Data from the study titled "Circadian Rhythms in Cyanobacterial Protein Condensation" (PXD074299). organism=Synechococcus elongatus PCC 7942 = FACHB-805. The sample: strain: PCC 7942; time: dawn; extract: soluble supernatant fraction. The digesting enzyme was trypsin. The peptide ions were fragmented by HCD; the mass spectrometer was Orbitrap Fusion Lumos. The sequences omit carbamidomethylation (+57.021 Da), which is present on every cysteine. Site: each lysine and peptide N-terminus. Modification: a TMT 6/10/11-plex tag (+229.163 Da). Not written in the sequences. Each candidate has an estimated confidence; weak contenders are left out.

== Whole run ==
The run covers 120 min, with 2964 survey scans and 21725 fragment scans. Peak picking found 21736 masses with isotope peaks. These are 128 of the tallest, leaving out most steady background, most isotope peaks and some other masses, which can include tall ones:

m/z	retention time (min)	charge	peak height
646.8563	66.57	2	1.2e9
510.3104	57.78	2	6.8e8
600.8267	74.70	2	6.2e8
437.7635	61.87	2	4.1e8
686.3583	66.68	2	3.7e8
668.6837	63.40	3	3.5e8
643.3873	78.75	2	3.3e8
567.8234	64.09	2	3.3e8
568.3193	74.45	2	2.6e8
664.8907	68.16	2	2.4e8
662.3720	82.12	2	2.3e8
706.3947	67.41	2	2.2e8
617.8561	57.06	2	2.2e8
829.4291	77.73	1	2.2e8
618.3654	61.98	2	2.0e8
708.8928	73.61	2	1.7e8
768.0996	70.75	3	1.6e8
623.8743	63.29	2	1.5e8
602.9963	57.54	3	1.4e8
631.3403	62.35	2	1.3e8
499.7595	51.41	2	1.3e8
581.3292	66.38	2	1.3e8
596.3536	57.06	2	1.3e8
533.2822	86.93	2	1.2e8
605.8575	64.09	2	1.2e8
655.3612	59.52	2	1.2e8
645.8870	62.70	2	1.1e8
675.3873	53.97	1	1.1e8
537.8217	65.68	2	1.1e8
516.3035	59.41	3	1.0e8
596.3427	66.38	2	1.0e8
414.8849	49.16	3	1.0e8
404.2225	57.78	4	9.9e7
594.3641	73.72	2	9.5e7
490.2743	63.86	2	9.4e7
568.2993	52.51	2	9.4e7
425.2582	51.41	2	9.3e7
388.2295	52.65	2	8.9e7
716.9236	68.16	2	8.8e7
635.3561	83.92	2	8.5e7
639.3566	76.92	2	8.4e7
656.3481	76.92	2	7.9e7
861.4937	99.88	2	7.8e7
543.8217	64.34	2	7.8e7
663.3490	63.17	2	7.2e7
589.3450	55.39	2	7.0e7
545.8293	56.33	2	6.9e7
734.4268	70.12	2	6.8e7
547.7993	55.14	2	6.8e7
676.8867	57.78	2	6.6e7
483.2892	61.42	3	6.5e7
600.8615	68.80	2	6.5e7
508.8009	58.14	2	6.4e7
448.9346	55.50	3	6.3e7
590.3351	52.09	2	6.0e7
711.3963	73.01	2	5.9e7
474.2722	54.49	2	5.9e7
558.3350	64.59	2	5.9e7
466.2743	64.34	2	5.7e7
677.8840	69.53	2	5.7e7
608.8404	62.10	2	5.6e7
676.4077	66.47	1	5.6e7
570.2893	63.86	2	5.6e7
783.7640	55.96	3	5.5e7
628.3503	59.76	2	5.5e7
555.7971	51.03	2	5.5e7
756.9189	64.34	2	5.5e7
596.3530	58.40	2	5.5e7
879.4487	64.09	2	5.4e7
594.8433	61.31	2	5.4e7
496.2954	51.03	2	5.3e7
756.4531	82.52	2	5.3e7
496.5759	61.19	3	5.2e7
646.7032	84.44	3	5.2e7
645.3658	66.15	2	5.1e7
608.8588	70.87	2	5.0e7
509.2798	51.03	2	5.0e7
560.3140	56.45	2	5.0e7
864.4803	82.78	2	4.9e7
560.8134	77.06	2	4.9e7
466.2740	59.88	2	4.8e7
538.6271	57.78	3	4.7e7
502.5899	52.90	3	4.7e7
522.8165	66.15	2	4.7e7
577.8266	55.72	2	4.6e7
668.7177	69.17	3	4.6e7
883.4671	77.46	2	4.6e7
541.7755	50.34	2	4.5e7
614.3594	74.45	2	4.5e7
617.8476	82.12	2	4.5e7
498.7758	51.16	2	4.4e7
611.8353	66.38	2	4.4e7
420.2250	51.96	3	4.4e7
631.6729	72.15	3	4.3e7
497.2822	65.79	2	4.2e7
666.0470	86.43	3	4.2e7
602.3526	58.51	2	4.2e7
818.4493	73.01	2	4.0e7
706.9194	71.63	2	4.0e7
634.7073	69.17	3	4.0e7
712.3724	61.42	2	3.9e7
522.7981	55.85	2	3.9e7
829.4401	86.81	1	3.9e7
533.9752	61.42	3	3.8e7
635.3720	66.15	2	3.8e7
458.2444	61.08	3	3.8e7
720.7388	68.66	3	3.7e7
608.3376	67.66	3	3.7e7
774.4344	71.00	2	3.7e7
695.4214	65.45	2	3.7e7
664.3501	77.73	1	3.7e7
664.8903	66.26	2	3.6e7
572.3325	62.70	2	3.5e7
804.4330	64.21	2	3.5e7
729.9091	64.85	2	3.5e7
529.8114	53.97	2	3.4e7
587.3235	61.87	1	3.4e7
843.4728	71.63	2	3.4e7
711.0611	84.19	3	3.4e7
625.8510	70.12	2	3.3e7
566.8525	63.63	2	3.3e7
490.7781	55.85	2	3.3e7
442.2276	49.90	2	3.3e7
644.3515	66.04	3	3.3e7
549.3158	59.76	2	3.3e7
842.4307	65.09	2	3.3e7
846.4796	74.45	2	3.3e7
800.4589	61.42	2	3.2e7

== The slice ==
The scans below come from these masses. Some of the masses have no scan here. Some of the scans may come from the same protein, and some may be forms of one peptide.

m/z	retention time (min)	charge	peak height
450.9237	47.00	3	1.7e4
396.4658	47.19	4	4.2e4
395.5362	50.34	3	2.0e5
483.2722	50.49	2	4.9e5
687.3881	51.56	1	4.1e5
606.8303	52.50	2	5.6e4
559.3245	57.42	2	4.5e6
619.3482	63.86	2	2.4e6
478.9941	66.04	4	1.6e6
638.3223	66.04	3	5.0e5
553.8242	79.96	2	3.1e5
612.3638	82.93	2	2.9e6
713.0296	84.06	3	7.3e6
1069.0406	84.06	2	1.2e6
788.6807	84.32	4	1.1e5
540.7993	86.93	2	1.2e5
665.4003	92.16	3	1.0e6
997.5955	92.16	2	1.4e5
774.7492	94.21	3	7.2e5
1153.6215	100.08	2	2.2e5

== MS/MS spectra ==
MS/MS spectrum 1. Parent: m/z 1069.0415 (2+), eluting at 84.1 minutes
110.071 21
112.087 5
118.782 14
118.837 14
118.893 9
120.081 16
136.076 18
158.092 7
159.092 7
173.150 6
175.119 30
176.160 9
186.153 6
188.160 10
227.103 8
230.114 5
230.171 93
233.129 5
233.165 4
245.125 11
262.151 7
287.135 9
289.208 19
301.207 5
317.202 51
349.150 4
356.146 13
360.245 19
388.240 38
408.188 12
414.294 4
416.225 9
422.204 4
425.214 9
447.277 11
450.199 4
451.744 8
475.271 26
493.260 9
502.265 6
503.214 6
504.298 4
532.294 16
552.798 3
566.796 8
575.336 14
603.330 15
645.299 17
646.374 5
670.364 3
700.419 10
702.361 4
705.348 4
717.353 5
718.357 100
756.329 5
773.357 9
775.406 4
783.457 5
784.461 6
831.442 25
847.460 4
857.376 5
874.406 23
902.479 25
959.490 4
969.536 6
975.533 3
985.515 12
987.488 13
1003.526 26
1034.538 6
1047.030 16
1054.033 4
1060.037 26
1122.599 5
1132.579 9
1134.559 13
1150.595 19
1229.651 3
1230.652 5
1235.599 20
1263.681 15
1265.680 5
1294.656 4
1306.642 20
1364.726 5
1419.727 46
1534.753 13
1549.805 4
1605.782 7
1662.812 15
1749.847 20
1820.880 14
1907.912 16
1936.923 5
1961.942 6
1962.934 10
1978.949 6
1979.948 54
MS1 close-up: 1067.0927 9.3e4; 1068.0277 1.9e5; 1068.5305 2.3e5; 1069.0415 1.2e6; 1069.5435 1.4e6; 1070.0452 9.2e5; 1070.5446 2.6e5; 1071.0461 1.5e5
Peaks accounted for: [(175.119, "y1"), (262.151, "y2"), (425.214, "y3"), (645.299, "y5"), (773.357, "y6"), (874.406, "y7"), (987.488, "y8"), (1134.559, "y9"), (1235.599, "y10"), (1306.642, "y11"), (1419.727, "y12"), (1534.753, "y13"), (1605.782, "y14"), (1662.812, "y15"), (1749.847, "y16"), (1820.880, "y17"), (317.202, "b1"), (388.240, "b2"), (475.271, "b3"), (532.294, "b4"), (603.330, "b5"), (718.357, "b6"), (831.442, "b7"), (902.479, "b8"), (1003.526, "b9"), (1150.595, "b10"), (1263.681, "b11"), (1364.726, "b12"), (1549.805, "b14"), (158.092, "y1-NH3"), (245.125, "y2-NH3"), (408.188, "y3-NH3"), (756.329, "y6-NH3"), (857.376, "y7-NH3"), (985.515, "b9-H2O"), (1132.579, "b10-H2O"), (289.208, "a1"), (360.245, "a2"), (447.277, "a3"), (504.298, "a4"), (575.336, "a5"), (975.533, "a9"), (1122.599, "a10"), (1060.037, "prec-H2O++"), (230.114, "TQ internal"), (287.135, "TQG internal"), (349.150, "QGY internal"), (450.199, "TQGY internal"), (112.087, "imm. R-NH3"), (120.081, "imm. F"), (136.076, "imm. Y"), (230.171, "tag ion")]
Candidate: SASGADLATFITQGYYSR
Estimated confidence: very high
Lower-ranked matches: n/a
Protein: HAD-superfamily hydrolase subfamily IA, variant 3 (Synpcc7942_1885, Q31M04)

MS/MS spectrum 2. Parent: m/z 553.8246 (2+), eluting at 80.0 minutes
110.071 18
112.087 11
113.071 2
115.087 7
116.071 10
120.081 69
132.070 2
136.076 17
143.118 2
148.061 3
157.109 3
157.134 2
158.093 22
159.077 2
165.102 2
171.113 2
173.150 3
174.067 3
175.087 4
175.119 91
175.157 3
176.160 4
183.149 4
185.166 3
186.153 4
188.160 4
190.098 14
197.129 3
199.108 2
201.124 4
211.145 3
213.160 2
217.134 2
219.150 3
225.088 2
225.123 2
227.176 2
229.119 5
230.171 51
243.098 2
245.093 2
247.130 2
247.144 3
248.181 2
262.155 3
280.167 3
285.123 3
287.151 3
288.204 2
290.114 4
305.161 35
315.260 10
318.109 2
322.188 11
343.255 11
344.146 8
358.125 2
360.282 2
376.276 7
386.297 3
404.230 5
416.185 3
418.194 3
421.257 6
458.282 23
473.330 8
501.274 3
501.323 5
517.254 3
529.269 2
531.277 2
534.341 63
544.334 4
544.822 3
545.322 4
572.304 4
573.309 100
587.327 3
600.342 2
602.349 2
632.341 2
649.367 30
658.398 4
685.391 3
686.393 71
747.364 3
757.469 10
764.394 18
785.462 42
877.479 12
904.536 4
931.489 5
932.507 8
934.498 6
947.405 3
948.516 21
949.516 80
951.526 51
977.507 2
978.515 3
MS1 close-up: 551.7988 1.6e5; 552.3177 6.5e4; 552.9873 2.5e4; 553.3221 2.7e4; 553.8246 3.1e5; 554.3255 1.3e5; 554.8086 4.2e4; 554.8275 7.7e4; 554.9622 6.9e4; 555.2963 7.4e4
Peaks accounted for: [(175.119, "y1"), (322.188, "y2"), (421.257, "y3"), (534.341, "y4"), (649.367, "y5"), (764.394, "y6"), (343.255, "b1"), (458.282, "b2"), (573.309, "b3"), (686.393, "b4"), (785.462, "b5"), (157.109, "y1-H2O"), (158.093, "y1-NH3"), (305.161, "y2-NH3"), (404.230, "y3-NH3"), (632.341, "y5-NH3"), (747.364, "y6-NH3"), (315.260, "a1"), (658.398, "a4"), (757.469, "a5"), (544.822, "prec-H2O++"), (185.166, "LV-CO internal"), (201.124, "N[Deamidated]L-CO internal"), (213.160, "LV internal"), (219.150, "VF-CO internal"), (229.119, "N[Deamidated]L internal"), (247.144, "VF internal"), (344.146, "DN[Deamidated]L internal"), (112.087, "imm. R-NH3"), (120.081, "imm. F"), (230.171, "tag ion"), (545.322, "prec-H2O++ 13C")]
Candidate: LDN[Deamidated]LVFR
Estimated confidence: very high
Lower-ranked matches: n/a
Protein: Small ribosomal subunit protein uS4 (rpsD, Q31N52)

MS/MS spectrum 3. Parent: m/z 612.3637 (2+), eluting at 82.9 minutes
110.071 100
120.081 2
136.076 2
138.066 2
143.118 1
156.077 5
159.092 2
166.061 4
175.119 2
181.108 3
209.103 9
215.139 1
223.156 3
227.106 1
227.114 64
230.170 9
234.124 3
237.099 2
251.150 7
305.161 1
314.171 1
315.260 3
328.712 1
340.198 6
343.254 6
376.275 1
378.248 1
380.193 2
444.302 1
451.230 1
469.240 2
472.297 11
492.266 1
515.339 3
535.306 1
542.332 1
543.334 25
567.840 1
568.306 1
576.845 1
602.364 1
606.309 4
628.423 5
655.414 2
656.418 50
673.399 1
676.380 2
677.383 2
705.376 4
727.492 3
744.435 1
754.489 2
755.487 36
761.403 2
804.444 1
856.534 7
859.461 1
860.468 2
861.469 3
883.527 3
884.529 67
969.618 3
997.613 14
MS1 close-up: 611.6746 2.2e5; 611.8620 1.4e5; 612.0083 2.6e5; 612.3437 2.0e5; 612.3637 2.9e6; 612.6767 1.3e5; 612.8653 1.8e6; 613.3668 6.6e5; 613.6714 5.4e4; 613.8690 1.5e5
Peaks accounted for: [(227.114, "y2"), (340.198, "y3"), (469.240, "y4"), (568.306, "y5"), (343.254, "b1"), (472.297, "b2"), (543.334, "b3"), (656.418, "b4"), (755.487, "b5"), (884.529, "b6"), (997.613, "b7"), (567.840, "b8++"), (209.103, "y2-H2O"), (451.230, "y4-H2O"), (315.260, "a1"), (444.302, "a2"), (515.339, "a3"), (628.423, "a4"), (727.492, "a5"), (856.534, "a6"), (969.618, "a7"), (223.156, "LH-CO internal"), (251.150, "LH internal"), (314.171, "EAL internal"), (380.193, "ELH internal"), (110.071, "imm. H"), (230.170, "tag ion")]
Candidate: LEALVELHA
Estimated confidence: very high
Lower-ranked matches: n/a
Protein: HAD-superfamily hydrolase subfamily IA, variant 3 (Synpcc7942_1885, Q31M04)

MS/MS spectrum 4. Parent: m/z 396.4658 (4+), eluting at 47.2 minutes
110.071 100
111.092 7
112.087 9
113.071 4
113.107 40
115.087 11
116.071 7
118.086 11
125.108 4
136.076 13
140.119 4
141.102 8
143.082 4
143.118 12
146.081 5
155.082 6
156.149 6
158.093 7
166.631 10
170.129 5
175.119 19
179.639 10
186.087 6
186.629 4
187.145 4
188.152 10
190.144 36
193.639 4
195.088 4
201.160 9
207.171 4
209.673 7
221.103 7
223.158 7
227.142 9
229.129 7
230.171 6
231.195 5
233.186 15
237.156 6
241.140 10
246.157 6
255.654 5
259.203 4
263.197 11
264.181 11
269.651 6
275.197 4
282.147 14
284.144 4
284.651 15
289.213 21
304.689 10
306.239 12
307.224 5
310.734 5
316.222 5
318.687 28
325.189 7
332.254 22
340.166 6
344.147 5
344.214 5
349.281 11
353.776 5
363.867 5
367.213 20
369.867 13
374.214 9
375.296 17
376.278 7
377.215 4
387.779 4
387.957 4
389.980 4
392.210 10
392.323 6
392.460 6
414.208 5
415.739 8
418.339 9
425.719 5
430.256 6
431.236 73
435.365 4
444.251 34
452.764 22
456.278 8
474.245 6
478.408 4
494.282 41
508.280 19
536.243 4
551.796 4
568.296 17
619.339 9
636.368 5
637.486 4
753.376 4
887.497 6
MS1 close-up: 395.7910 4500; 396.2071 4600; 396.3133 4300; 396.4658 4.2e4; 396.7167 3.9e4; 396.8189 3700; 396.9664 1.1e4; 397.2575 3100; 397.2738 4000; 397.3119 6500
Peaks accounted for: [(175.119, "y1"), (246.157, "y2"), (374.214, "y3"), (431.236, "y4"), (568.296, "y5"), (284.651, "y5++"), (753.376, "y7"), (425.719, "y8++"), (284.144, "y8+++"), (474.245, "y9++"), (193.639, "b1++"), (237.156, "b2++"), (636.368, "b3"), (318.687, "b3++"), (367.213, "b4++"), (415.739, "b5++"), (887.497, "b6"), (444.251, "b6++"), (508.280, "b7++"), (158.093, "y1-NH3"), (229.129, "y2-NH3"), (414.208, "y4-NH3"), (340.166, "y6-NH3++"), (456.278, "b2-NH3"), (619.339, "b3-NH3"), (392.210, "prec-NH3++++"), (155.082, "PG internal"), (186.087, "GQ internal"), (195.088, "HG internal"), (110.071, "imm. H"), (112.087, "imm. R-NH3"), (136.076, "imm. Y"), (230.171, "tag ion"), (392.460, "prec-NH3++++ 13C")]
Candidate: RSYPPGQHGQAR
Estimated confidence: very high
Lower-ranked matches: n/a
Protein: Small ribosomal subunit protein uS4 (rpsD, Q31N52)

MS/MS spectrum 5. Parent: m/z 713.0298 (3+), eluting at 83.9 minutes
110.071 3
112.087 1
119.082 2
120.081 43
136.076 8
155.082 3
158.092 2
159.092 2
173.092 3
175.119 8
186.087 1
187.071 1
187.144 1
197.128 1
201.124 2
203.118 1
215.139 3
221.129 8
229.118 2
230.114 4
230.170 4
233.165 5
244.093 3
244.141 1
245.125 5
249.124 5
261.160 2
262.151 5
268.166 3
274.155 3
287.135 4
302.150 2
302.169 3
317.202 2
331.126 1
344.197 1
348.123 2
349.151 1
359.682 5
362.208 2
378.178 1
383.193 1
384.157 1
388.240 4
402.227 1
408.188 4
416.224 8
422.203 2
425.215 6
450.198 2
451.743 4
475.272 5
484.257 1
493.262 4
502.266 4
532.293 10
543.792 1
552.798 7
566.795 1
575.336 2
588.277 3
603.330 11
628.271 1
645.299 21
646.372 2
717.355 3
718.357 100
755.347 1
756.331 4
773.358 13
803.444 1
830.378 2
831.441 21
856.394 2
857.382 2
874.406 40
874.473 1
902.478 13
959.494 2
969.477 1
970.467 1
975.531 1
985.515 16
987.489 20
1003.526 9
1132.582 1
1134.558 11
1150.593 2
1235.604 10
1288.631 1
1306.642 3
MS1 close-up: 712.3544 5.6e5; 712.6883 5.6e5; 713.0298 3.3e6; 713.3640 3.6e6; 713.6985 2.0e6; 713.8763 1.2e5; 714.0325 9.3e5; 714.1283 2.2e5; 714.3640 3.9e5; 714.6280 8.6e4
The same neutral mass as scan 1, at another charge and at about the same time. Shared peaks include scan 1's y3, y5, y6, y7, y8, y9, y10 and y11.
Peaks accounted for: [(175.119, "y1"), (262.151, "y2"), (425.215, "y3"), (588.277, "y4"), (645.299, "y5"), (773.358, "y6"), (874.406, "y7"), (987.489, "y8"), (1134.558, "y9"), (1235.604, "y10"), (1306.642, "y11"), (317.202, "b1"), (388.240, "b2"), (475.272, "b3"), (532.293, "b4"), (603.330, "b5"), (718.357, "b6"), (831.441, "b7"), (902.478, "b8"), (1003.526, "b9"), (1150.593, "b10"), (158.092, "y1-NH3"), (244.141, "y2-H2O"), (245.125, "y2-NH3"), (408.188, "y3-NH3"), (628.271, "y5-NH3"), (755.347, "y6-H2O"), (756.331, "y6-NH3"), (378.178, "y6-H2O++"), (856.394, "y7-H2O"), (857.382, "y7-NH3"), (969.477, "y8-H2O"), (970.467, "y8-NH3"), (1288.631, "y11-H2O"), (985.515, "b9-H2O"), (1132.582, "b10-H2O"), (575.336, "a5"), (803.444, "a7"), (874.473, "a8"), (975.531, "a9"), (155.082, "AT-H2O internal"), (173.092, "AT internal"), (186.087, "QG internal"), (187.071, "AD internal"), (187.144, "IT-CO internal"), (197.128, "IT-H2O internal"), (201.124, "DL-CO internal"), (215.139, "IT internal"), (221.129, "TF-CO internal"), (229.118, "DL internal"), (230.114, "TQ internal"), (233.165, "FI-CO internal"), (244.093, "GAD internal"), (249.124, "TF internal"), (261.160, "FI internal"), (287.135, "TQG internal"), (331.126, "SGAD internal"), (344.197, "TFI-H2O internal"), (349.151, "QGY internal"), (362.208, "TFI internal"), (384.157, "GYY internal"), (450.198, "TQGY internal"), (112.087, "imm. R-NH3"), (120.081, "imm. F"), (136.076, "imm. Y"), (230.170, "tag ion")]
Candidate: SASGADLATFITQGYYSR
Estimated confidence: very high
Lower-ranked matches: n/a
Protein: HAD-superfamily hydrolase subfamily IA, variant 3 (Synpcc7942_1885, Q31M04)

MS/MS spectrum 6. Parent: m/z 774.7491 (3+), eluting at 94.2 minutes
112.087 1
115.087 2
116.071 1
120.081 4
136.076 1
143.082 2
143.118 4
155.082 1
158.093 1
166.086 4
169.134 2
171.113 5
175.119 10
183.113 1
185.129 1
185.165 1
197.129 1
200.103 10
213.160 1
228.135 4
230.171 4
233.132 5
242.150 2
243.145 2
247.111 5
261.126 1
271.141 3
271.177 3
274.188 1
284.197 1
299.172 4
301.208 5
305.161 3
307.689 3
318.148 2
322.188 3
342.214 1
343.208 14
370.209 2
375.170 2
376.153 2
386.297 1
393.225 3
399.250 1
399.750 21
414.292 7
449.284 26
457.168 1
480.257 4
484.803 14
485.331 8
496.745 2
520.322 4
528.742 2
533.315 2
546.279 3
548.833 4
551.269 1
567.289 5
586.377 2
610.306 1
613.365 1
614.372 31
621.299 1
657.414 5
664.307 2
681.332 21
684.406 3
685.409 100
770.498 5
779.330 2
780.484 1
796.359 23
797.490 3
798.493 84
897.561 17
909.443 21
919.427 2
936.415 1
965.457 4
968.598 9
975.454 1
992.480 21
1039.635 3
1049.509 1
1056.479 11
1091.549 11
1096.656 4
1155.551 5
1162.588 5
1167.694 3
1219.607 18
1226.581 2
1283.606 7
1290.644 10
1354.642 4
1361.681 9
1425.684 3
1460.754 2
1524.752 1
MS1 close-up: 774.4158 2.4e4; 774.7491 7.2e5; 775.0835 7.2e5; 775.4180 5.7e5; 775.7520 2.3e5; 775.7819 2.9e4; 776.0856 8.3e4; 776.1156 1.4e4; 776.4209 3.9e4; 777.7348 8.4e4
Peaks accounted for: [(175.119, "y1"), (322.188, "y2"), (393.225, "y3"), (480.257, "y4"), (567.289, "y5"), (681.332, "y6"), (796.359, "y7"), (909.443, "y8"), (1056.479, "y9"), (528.742, "y9++"), (1155.551, "y10"), (1226.581, "y11"), (1283.606, "y12"), (1354.642, "y13"), (1425.684, "y14"), (1524.752, "y15"), (301.208, "b1"), (414.292, "b2"), (485.331, "b3"), (614.372, "b4"), (685.409, "b5"), (798.493, "b6"), (897.561, "b7"), (968.598, "b8"), (1039.635, "b9"), (1096.656, "b10"), (1167.694, "b11"), (158.093, "y1-NH3"), (305.161, "y2-NH3"), (664.307, "y6-NH3"), (779.330, "y7-NH3"), (992.480, "y9-CH4SO"), (496.745, "y9-CH4SO++"), (1091.549, "y10-CH4SO"), (1162.588, "y11-CH4SO"), (1219.607, "y12-CH4SO"), (1290.644, "y13-CH4SO"), (1361.681, "y14-CH4SO"), (1460.754, "y15-CH4SO"), (780.484, "b6-H2O"), (386.297, "a2"), (586.377, "a4"), (657.414, "a5"), (770.498, "a6"), (115.087, "AA-CO internal"), (143.082, "AA internal"), (143.118, "VA-CO internal"), (171.113, "VA internal"), (185.129, "LA internal"), (185.165, "IV-CO internal"), (200.103, "AAG internal"), (213.160, "IV internal"), (228.135, "GAV internal"), (233.132, "M[Oxidation]I-CO internal"), (242.150, "VAA internal"), (247.111, "VM[Oxidation] internal"), (261.126, "M[Oxidation]I internal"), (271.141, "AAGA internal"), (284.197, "AIV internal"), (299.172, "VAAG internal"), (318.148, "AVM[Oxidation] internal"), (375.170, "GAVM[Oxidation] internal"), (376.153, "M[Oxidation]ID internal"), (112.087, "imm. R-NH3"), (120.081, "imm. F"), (230.171, "tag ion")]
Candidate: ALAEAIVAAGAVM[Oxidation]IDNSSAFR
Estimated confidence: very high
Lower-ranked matches: n/a
Protein: Aspartate-semialdehyde dehydrogenase (asd, Q31M41)

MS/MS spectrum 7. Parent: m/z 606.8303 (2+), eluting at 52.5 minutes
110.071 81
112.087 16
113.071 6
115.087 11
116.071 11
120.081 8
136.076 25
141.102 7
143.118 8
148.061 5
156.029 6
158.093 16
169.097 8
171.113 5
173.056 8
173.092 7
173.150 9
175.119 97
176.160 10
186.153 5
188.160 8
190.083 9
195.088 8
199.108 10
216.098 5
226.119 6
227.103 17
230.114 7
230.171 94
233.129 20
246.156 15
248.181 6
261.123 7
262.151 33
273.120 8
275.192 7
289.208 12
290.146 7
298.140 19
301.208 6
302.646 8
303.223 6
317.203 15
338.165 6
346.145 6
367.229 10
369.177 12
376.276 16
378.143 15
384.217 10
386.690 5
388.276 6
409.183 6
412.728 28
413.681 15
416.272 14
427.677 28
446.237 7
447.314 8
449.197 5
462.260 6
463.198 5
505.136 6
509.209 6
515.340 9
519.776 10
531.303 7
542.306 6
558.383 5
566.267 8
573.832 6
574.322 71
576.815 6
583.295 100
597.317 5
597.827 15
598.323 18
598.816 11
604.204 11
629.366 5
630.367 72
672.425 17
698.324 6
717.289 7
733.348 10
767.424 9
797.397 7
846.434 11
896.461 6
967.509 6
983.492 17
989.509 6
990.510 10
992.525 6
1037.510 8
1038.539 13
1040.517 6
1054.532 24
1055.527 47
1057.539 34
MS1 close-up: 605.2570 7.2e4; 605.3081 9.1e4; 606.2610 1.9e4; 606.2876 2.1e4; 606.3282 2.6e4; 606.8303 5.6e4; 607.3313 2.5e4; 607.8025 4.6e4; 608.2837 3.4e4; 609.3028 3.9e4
Peaks accounted for: [(175.119, "y1"), (290.146, "y2"), (446.237, "y4"), (583.295, "y5"), (698.324, "y6"), (797.397, "y7"), (896.461, "y8"), (317.203, "b1"), (416.272, "b2"), (515.340, "b3"), (630.367, "b4"), (767.424, "b5"), (384.217, "b5++"), (412.728, "b6++"), (462.260, "b7++"), (1038.539, "b8"), (519.776, "b8++"), (158.093, "y1-NH3"), (273.120, "y2-NH3"), (566.267, "y5-NH3"), (289.208, "a1"), (388.276, "a2"), (597.827, "prec-H2O++"), (598.323, "prec-NH3++"), (409.183, "VDHG internal"), (110.071, "imm. H"), (112.087, "imm. R-NH3"), (230.171, "tag ion"), (598.816, "prec-NH3++ 13C")]
Candidate: SVVDHGVDR
Estimated confidence: very high
Lower-ranked matches: n/a
Protein: Geranylgeranyl reductase (Synpcc7942_0508, Q31QX9)

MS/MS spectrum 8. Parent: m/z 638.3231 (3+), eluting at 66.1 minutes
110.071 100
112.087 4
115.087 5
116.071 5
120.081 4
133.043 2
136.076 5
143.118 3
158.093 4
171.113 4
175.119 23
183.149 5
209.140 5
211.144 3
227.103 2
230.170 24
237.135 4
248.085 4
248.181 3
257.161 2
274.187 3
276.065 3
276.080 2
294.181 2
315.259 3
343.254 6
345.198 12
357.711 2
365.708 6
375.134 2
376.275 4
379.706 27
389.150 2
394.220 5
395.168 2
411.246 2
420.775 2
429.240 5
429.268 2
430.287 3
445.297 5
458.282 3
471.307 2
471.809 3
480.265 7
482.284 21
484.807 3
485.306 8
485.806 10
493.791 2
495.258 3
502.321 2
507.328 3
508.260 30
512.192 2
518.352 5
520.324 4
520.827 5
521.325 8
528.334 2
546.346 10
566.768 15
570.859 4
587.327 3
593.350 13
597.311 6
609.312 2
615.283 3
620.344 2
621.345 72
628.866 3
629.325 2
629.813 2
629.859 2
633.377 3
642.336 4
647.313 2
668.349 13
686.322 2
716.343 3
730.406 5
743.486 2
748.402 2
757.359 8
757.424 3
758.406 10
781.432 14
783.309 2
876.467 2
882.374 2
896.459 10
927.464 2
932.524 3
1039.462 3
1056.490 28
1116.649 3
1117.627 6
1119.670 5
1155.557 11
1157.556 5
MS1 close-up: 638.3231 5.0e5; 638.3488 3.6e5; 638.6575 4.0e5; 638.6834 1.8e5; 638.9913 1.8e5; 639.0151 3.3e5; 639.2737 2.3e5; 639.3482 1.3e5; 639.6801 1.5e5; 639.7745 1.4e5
Peaks accounted for: [(175.119, "y1"), (274.187, "y2"), (411.246, "y3"), (482.284, "y4"), (597.311, "y5"), (668.349, "y6"), (781.432, "y7"), (896.459, "y8"), (1056.490, "y9"), (1155.557, "y10"), (345.198, "b1"), (508.260, "b2"), (621.345, "b3"), (758.406, "b4"), (379.706, "b4++"), (429.240, "b5++"), (566.768, "b7++"), (716.343, "b10++"), (158.093, "y1-NH3"), (257.161, "y2-NH3"), (394.220, "y3-NH3"), (1039.462, "y9-NH3"), (480.265, "a2"), (593.350, "a3"), (730.406, "a4"), (209.140, "HV-CO internal"), (237.135, "HV internal"), (276.065, "CD internal"), (375.134, "VCD internal"), (389.150, "CDL internal"), (395.168, "ADAH internal"), (512.192, "HVCD internal"), (110.071, "imm. H"), (112.087, "imm. R-NH3"), (133.043, "imm. C(cam)"), (136.076, "imm. Y"), (230.170, "tag ion")]
Candidate: DYIHVCDLADAHVR
Estimated confidence: very high
Lower-ranked matches: n/a
Protein: UDP-glucose 4-epimerase (Synpcc7942_0320, Q31RG7)

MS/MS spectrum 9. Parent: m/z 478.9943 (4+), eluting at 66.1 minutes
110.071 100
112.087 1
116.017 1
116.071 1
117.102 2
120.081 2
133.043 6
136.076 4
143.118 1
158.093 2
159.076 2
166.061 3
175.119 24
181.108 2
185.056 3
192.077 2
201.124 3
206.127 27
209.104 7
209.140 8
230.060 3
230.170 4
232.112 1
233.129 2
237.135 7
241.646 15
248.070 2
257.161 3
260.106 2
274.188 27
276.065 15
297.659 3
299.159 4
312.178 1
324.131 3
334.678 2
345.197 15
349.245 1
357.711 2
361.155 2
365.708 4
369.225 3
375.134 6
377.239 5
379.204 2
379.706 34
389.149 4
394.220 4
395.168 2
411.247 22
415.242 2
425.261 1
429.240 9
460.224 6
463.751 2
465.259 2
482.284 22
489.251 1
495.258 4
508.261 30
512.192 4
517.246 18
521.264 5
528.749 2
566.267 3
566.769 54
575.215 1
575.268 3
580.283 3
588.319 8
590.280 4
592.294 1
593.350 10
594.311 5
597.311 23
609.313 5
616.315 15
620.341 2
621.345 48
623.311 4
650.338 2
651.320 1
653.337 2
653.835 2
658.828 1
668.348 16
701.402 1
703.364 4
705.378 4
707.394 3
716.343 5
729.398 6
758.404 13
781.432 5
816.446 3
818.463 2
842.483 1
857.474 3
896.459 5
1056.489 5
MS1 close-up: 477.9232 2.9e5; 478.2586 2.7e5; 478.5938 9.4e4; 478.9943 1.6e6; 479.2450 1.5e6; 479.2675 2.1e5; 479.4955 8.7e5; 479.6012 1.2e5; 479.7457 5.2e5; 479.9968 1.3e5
Same neutral mass as scan 8, at another charge and at about the same time. Shared peaks include that scan's y2, y3, y4, y5, y6, y7, y8 and y9.
Peaks accounted for: [(175.119, "y1"), (274.188, "y2"), (411.247, "y3"), (206.127, "y3++"), (482.284, "y4"), (241.646, "y4++"), (597.311, "y5"), (299.159, "y5++"), (668.348, "y6"), (334.678, "y6++"), (781.432, "y7"), (896.459, "y8"), (1056.489, "y9"), (528.749, "y9++"), (345.197, "b1"), (508.261, "b2"), (621.345, "b3"), (758.404, "b4"), (379.706, "b4++"), (857.474, "b5"), (429.240, "b5++"), (566.769, "b7++"), (623.311, "b8++"), (658.828, "b9++"), (716.343, "b10++"), (580.283, "b13+++"), (158.093, "y1-NH3"), (257.161, "y2-NH3"), (394.220, "y3-NH3"), (465.259, "y4-NH3"), (650.338, "y6-H2O"), (651.320, "y6-NH3"), (593.350, "a3"), (181.108, "AH-CO internal"), (209.104, "AH internal"), (209.140, "HV-CO internal"), (232.112, "VC-CO internal"), (237.135, "HV internal"), (248.070, "CD-CO internal"), (260.106, "VC internal"), (276.065, "CD internal"), (324.131, "DAH internal"), (375.134, "VCD internal"), (389.149, "CDL internal"), (395.168, "ADAH internal"), (512.192, "HVCD internal"), (110.071, "imm. H"), (112.087, "imm. R-NH3"), (133.043, "imm. C(cam)"), (136.076, "imm. Y"), (230.170, "tag ion")]
Candidate: DYIHVCDLADAHVR
Estimated confidence: very high
Lower-ranked matches: n/a
Protein: UDP-glucose 4-epimerase (Synpcc7942_0320, Q31RG7)

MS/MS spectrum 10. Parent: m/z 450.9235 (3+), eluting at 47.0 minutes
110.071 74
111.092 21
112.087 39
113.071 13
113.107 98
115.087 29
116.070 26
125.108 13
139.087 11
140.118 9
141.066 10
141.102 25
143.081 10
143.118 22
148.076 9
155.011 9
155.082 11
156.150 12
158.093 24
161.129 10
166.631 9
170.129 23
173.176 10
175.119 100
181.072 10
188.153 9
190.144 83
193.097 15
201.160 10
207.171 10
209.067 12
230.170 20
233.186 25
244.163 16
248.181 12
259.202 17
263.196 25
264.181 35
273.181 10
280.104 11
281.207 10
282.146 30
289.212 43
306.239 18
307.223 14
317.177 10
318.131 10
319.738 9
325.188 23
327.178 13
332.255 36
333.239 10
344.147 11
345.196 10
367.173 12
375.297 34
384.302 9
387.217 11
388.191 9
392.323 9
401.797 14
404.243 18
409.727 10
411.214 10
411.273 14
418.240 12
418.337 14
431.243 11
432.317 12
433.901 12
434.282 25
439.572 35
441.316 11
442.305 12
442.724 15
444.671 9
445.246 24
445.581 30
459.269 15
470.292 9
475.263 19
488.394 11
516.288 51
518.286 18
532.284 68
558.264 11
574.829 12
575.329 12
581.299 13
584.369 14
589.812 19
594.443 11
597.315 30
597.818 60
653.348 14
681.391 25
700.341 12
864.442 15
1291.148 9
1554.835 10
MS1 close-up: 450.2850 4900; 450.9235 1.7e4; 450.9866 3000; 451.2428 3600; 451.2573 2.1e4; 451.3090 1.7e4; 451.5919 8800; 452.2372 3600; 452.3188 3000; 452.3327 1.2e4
Peaks accounted for: [(175.119, "y1"), (459.269, "y4"), (516.288, "y5"), (653.348, "y6"), (327.178, "y6++"), (864.442, "y8"), (244.163, "b2++"), (584.369, "b3"), (418.240, "b5++"), (475.263, "b7++"), (532.284, "b8++"), (158.093, "y1-NH3"), (470.292, "b2-NH3"), (681.391, "b4-NH3"), (409.727, "b5-NH3++"), (445.246, "prec-NH3+++"), (110.071, "imm. H"), (112.087, "imm. R-NH3"), (230.170, "tag ion"), (445.581, "prec-NH3+++ 13C")]
Candidate: TRPNHGGNLR
Estimated confidence: high
Lower-ranked matches: n/a
Protein: threonine-phosphate decarboxylase (Synpcc7942_1109, Q31P80)

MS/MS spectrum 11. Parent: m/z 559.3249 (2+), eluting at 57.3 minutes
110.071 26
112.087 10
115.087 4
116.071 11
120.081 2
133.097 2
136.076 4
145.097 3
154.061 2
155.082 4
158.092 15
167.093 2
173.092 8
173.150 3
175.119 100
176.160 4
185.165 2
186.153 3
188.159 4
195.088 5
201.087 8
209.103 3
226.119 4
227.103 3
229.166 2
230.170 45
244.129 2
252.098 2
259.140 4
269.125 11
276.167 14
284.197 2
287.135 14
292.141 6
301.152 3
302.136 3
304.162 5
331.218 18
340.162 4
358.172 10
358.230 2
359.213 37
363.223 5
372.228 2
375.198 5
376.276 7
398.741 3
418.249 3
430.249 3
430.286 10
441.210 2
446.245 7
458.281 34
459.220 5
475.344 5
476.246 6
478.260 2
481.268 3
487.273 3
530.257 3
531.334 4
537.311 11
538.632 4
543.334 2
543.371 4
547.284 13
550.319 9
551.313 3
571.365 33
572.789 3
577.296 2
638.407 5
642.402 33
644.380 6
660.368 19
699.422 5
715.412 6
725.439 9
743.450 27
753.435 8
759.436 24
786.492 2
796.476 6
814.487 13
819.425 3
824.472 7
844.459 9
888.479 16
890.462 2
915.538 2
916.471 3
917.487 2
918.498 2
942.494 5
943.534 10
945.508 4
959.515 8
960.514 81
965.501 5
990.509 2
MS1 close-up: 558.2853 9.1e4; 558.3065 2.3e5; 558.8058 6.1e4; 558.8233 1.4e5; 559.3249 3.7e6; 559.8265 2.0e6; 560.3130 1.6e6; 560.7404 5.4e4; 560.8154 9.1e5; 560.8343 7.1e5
Peaks accounted for: [(175.119, "y1"), (304.162, "y2"), (375.198, "y3"), (476.246, "y4"), (547.284, "y5"), (660.368, "y6"), (759.436, "y7"), (359.213, "b1"), (458.281, "b2"), (571.365, "b3"), (642.402, "b4"), (743.450, "b5"), (814.487, "b6"), (943.534, "b7"), (158.092, "y1-NH3"), (287.135, "y2-NH3"), (358.172, "y3-NH3"), (459.220, "y4-NH3"), (530.257, "y5-NH3"), (725.439, "b5-H2O"), (796.476, "b6-H2O"), (331.218, "a1"), (430.286, "a2"), (543.371, "a3"), (786.492, "a6"), (915.538, "a7"), (550.319, "prec-H2O++"), (145.097, "AT-CO internal"), (155.082, "AT-H2O internal"), (173.092, "AT internal"), (201.087, "AE internal"), (226.119, "ATA-H2O internal"), (244.129, "ATA internal"), (284.197, "VIA internal"), (302.136, "TAE internal"), (112.087, "imm. R-NH3"), (230.170, "tag ion")]
Candidate: EVIATAER
Estimated confidence: very high
Lower-ranked matches: n/a
Protein: UDP-glucose 4-epimerase (Synpcc7942_0320, Q31RG7)

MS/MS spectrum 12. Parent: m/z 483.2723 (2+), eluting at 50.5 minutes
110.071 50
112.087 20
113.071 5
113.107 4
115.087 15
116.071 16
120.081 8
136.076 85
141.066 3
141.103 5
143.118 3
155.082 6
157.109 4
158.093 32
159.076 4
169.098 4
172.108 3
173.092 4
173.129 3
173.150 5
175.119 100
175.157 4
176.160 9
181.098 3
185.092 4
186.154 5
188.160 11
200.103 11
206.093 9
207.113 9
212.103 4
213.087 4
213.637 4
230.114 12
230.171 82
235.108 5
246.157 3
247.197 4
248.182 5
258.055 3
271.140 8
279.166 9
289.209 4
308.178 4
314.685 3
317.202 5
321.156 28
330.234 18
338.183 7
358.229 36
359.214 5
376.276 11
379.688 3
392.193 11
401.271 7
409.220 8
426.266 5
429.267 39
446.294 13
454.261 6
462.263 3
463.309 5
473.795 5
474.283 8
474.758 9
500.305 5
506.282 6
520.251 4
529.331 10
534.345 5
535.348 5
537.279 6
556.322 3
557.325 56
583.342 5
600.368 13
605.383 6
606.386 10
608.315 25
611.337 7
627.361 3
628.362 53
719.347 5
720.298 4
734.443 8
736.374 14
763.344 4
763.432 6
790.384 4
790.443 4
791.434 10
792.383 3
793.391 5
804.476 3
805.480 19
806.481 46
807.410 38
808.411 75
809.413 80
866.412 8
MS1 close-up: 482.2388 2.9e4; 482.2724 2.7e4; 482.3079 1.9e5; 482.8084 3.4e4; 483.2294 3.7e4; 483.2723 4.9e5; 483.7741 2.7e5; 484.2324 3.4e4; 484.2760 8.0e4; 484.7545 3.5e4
Peaks accounted for: nothing assigned
Candidate: unassigned

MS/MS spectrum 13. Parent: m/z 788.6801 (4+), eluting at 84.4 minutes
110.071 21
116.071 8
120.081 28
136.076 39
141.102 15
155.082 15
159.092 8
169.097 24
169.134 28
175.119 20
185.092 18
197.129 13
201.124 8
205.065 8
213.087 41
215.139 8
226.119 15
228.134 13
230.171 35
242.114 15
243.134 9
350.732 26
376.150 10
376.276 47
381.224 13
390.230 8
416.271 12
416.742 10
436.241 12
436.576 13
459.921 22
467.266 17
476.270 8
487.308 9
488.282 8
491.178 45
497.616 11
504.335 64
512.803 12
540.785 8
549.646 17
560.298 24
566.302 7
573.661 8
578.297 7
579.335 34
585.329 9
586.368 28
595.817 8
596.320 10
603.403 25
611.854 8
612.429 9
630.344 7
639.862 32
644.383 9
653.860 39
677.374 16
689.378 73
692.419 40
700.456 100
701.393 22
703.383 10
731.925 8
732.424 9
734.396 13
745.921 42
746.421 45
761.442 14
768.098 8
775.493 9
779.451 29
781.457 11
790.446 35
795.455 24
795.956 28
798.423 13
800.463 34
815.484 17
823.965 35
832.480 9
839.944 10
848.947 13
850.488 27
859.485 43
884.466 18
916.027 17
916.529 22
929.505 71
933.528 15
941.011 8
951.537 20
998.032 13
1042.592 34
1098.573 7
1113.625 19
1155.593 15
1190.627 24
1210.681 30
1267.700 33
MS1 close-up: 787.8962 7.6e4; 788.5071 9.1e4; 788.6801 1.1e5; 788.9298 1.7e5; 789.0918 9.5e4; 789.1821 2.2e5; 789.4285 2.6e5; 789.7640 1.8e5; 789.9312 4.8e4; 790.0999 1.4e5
Peaks accounted for: [(376.276, "y1"), (504.335, "y2"), (603.403, "y3"), (700.456, "y4"), (350.732, "y4++"), (815.484, "y5"), (1190.627, "y8"), (595.817, "y8++"), (612.429, "b4"), (775.493, "b5"), (585.329, "b9++"), (653.860, "b10++"), (436.241, "b10+++"), (689.378, "b11++"), (459.921, "b11+++"), (745.921, "b12++"), (497.616, "b12+++"), (795.455, "b13++"), (823.965, "b14++"), (549.646, "b14+++"), (859.485, "b15++"), (916.027, "b16++"), (487.308, "y2-NH3"), (228.134, "VGA internal"), (376.150, "PDY internal"), (491.178, "PDYD internal"), (110.071, "imm. H"), (136.076, "imm. Y"), (230.171, "tag ion"), (436.576, "b10+++ 13C"), (596.320, "y8++ 13C"), (746.421, "b12++ 13C"), (795.956, "b13++ 13C"), (916.529, "b16++ 13C")]
Candidate: VLVAYHEAGHALVGALMPDYDPVQK
Estimated confidence: very high
Lower-ranked matches: n/a
Protein: ATP-dependent zinc metalloprotease FtsH (ftsH, Q31RJ0)

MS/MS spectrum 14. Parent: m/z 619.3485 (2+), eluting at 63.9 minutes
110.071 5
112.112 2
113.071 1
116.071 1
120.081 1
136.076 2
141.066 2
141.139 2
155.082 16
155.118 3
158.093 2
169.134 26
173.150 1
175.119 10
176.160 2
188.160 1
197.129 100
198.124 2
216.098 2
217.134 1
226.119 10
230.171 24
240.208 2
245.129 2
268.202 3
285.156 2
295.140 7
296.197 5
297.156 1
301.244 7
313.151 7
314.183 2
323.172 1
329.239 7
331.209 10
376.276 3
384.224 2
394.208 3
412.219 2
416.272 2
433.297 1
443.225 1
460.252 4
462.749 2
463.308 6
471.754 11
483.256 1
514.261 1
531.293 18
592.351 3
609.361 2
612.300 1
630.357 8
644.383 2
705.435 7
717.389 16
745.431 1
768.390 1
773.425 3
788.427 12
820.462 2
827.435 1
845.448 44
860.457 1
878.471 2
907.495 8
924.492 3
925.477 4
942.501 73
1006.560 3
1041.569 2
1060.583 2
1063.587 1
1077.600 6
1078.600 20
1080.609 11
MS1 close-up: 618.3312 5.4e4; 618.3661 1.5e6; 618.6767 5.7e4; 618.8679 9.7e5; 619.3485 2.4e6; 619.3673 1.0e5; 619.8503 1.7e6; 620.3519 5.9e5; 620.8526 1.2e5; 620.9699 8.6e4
Peaks accounted for: nothing assigned
Candidate: no confident match
Part of the spectrum fits: VSDLESK [z=2] - y1 376.276, b2 416.272, y2 463.308, b3 531.293, y3 592.351, b4 644.383, y4 705.435, b5 773.425, y5 820.462, b6 860.457, y6 907.495

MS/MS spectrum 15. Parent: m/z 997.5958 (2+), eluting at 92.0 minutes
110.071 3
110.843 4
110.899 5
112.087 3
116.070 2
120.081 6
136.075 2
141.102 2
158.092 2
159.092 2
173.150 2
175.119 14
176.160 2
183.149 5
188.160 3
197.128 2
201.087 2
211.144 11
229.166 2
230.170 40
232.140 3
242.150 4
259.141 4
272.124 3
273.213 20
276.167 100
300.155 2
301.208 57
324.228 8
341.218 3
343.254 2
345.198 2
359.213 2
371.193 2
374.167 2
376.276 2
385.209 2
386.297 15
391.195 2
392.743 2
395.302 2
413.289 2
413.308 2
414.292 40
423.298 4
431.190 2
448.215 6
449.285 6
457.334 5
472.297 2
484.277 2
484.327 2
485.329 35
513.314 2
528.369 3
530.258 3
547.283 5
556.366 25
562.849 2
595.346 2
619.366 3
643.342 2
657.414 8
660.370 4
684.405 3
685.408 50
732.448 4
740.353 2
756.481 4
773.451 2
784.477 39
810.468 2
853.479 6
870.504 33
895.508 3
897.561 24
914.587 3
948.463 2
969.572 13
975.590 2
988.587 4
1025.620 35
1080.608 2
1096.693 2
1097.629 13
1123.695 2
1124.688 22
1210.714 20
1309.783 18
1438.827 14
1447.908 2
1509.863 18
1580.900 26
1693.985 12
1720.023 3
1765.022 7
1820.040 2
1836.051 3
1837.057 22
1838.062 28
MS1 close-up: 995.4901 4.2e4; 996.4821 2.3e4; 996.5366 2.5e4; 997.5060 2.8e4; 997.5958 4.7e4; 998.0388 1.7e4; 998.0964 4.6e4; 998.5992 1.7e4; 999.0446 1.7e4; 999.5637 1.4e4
Peaks accounted for: [(175.119, "y1"), (276.167, "y2"), (391.195, "y3"), (448.215, "y4"), (547.283, "y5"), (660.370, "y6"), (773.451, "y7"), (870.504, "y8"), (969.572, "y9"), (1097.629, "y10"), (1210.714, "y11"), (1309.783, "y12"), (1438.827, "y13"), (1509.863, "y14"), (1580.900, "y15"), (1693.985, "y16"), (301.208, "b1"), (414.292, "b2"), (485.329, "b3"), (556.366, "b4"), (685.408, "b5"), (784.477, "b6"), (897.561, "b7"), (1025.620, "b8"), (1124.688, "b9"), (1447.908, "b12"), (158.092, "y1-NH3"), (259.141, "y2-NH3"), (374.167, "y3-NH3"), (431.190, "y4-NH3"), (530.258, "y5-NH3"), (643.342, "y6-NH3"), (853.479, "y8-NH3"), (1080.608, "y10-NH3"), (273.213, "a1"), (386.297, "a2"), (457.334, "a3"), (528.369, "a4"), (657.414, "a5"), (756.481, "a6"), (1096.693, "a9"), (988.587, "prec-H2O++"), (183.149, "PL-CO internal"), (197.128, "VP internal"), (201.087, "AE internal"), (211.144, "PL internal"), (242.150, "LQ internal"), (272.124, "AAE internal"), (300.155, "AEV internal"), (324.228, "PLI internal"), (341.218, "VLQ internal"), (371.193, "AAEV internal"), (385.209, "IAAE internal"), (423.298, "VPLI internal"), (595.346, "PLIVGD internal"), (112.087, "imm. R-NH3"), (230.170, "tag ion")]
Candidate: AIAAEVLQVPLIVGDTR
Estimated confidence: very high
Lower-ranked matches: n/a
Protein: UDP-glucose 4-epimerase (Synpcc7942_0320, Q31RG7)

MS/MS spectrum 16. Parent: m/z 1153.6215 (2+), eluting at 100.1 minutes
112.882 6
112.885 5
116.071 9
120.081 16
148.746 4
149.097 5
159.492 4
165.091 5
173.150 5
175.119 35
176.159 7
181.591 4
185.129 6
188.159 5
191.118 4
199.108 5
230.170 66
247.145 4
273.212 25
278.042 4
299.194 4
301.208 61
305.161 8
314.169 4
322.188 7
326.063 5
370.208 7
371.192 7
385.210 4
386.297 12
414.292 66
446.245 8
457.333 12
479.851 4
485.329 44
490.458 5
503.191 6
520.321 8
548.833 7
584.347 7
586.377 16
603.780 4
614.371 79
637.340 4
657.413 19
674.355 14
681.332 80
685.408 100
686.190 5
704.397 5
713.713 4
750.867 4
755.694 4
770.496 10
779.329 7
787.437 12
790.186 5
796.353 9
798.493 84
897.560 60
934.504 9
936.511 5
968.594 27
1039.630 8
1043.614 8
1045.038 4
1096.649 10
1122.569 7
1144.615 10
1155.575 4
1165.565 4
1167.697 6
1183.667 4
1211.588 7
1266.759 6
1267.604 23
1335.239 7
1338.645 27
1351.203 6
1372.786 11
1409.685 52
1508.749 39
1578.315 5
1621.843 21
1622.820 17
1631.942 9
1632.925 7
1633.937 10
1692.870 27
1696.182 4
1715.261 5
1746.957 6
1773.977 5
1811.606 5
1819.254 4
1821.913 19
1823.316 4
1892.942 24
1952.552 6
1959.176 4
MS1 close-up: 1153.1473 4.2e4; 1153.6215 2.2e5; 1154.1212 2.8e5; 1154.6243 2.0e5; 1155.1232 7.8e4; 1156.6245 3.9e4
Against scan 6, this peptide measures about 16.00 Da lighter. Shared peaks include scan 6's b8, b9, b10, b11, y1, y2, y6 and y7. Moved by the same mass: scan 6's y12 to 1267.604, y13 to 1338.645, y14 to 1409.685, y15 to 1508.749.
Peaks accounted for: [(175.119, "y1"), (322.188, "y2"), (681.332, "y6"), (796.353, "y7"), (1267.604, "y12"), (1338.645, "y13"), (1409.685, "y14"), (1508.749, "y15"), (1621.843, "y16"), (1692.870, "y17"), (1821.913, "y18"), (1892.942, "y19"), (301.208, "b1"), (414.292, "b2"), (485.329, "b3"), (614.371, "b4"), (685.408, "b5"), (798.493, "b6"), (897.560, "b7"), (968.594, "b8"), (1039.630, "b9"), (1096.649, "b10"), (1167.697, "b11"), (1266.759, "b12"), (305.161, "y2-NH3"), (779.329, "y7-NH3"), (273.212, "a1"), (386.297, "a2"), (457.333, "a3"), (586.377, "a4"), (657.413, "a5"), (770.496, "a6"), (1144.615, "prec-H2O++"), (185.129, "LA internal"), (314.169, "LAE internal"), (385.210, "LAEA internal"), (120.081, "imm. F"), (230.170, "tag ion"), (1622.820, "y16 13C")]
Candidate: ALAEAIVAAGAVMIDNSSAFR
Estimated confidence: very high
Lower-ranked matches: n/a
Protein: Aspartate-semialdehyde dehydrogenase (asd, Q31M41)

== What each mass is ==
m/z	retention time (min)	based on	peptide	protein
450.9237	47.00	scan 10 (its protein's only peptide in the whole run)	TRPNHGGNLR	threonine-phosphate decarboxylase (Q31P80) (rests on one peptide)
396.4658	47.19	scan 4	RSYPPGQHGQAR	rpsD
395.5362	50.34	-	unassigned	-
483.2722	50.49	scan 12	unassigned	-
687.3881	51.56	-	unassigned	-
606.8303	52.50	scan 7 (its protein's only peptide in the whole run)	SVVDHGVDR	Geranylgeranyl reductase (Q31QX9) (rests on one peptide)
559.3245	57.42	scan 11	EVIATAER	UDP-glucose 4-epimerase (Q31RG7)
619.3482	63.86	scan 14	unassigned	-
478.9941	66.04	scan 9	DYIHVCDLADAHVR	UDP-glucose 4-epimerase (Q31RG7)
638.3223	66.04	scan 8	DYIHVCDLADAHVR	UDP-glucose 4-epimerase (Q31RG7)
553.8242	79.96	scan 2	LDN[Deamidated]LVFR	rpsD
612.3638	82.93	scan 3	LEALVELHA	HAD-superfamily hydrolase subfamily IA, variant 3 (Q31M04)
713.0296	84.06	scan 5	SASGADLATFITQGYYSR	HAD-superfamily hydrolase subfamily IA, variant 3 (Q31M04)
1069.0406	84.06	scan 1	SASGADLATFITQGYYSR	HAD-superfamily hydrolase subfamily IA, variant 3 (Q31M04)
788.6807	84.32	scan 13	VLVAYHEAGHALVGALMPDYDPVQK	ftsH
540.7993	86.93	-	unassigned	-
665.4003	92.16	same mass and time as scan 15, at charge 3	AIAAEVLQVPLIVGDTR	UDP-glucose 4-epimerase (Q31RG7)
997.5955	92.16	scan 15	AIAAEVLQVPLIVGDTR	UDP-glucose 4-epimerase (Q31RG7)
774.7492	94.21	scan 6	ALAEAIVAAGAVM[Oxidation]IDNSSAFR	asd
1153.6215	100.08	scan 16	ALAEAIVAAGAVMIDNSSAFR	asd

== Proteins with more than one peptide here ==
- Scans 1, 3 and 5: 2 peptides of HAD-superfamily hydrolase subfamily IA, variant 3 (Synpcc7942_1885, Q31M04). These scans cover residues 191-208 and 244-252 of its 255 residues.
- Scans 2 and 4: 2 peptides of Small ribosomal subunit protein uS4 (rpsD, Q31N52). These scans cover residues 28-39 and 92-98 of its 202 residues.
- Scans 8, 9, 11 and 15: 3 peptides of UDP-glucose 4-epimerase (Synpcc7942_0320, Q31RG7). These scans cover residues 42-58, 227-240 and 266-273 of its 332 residues.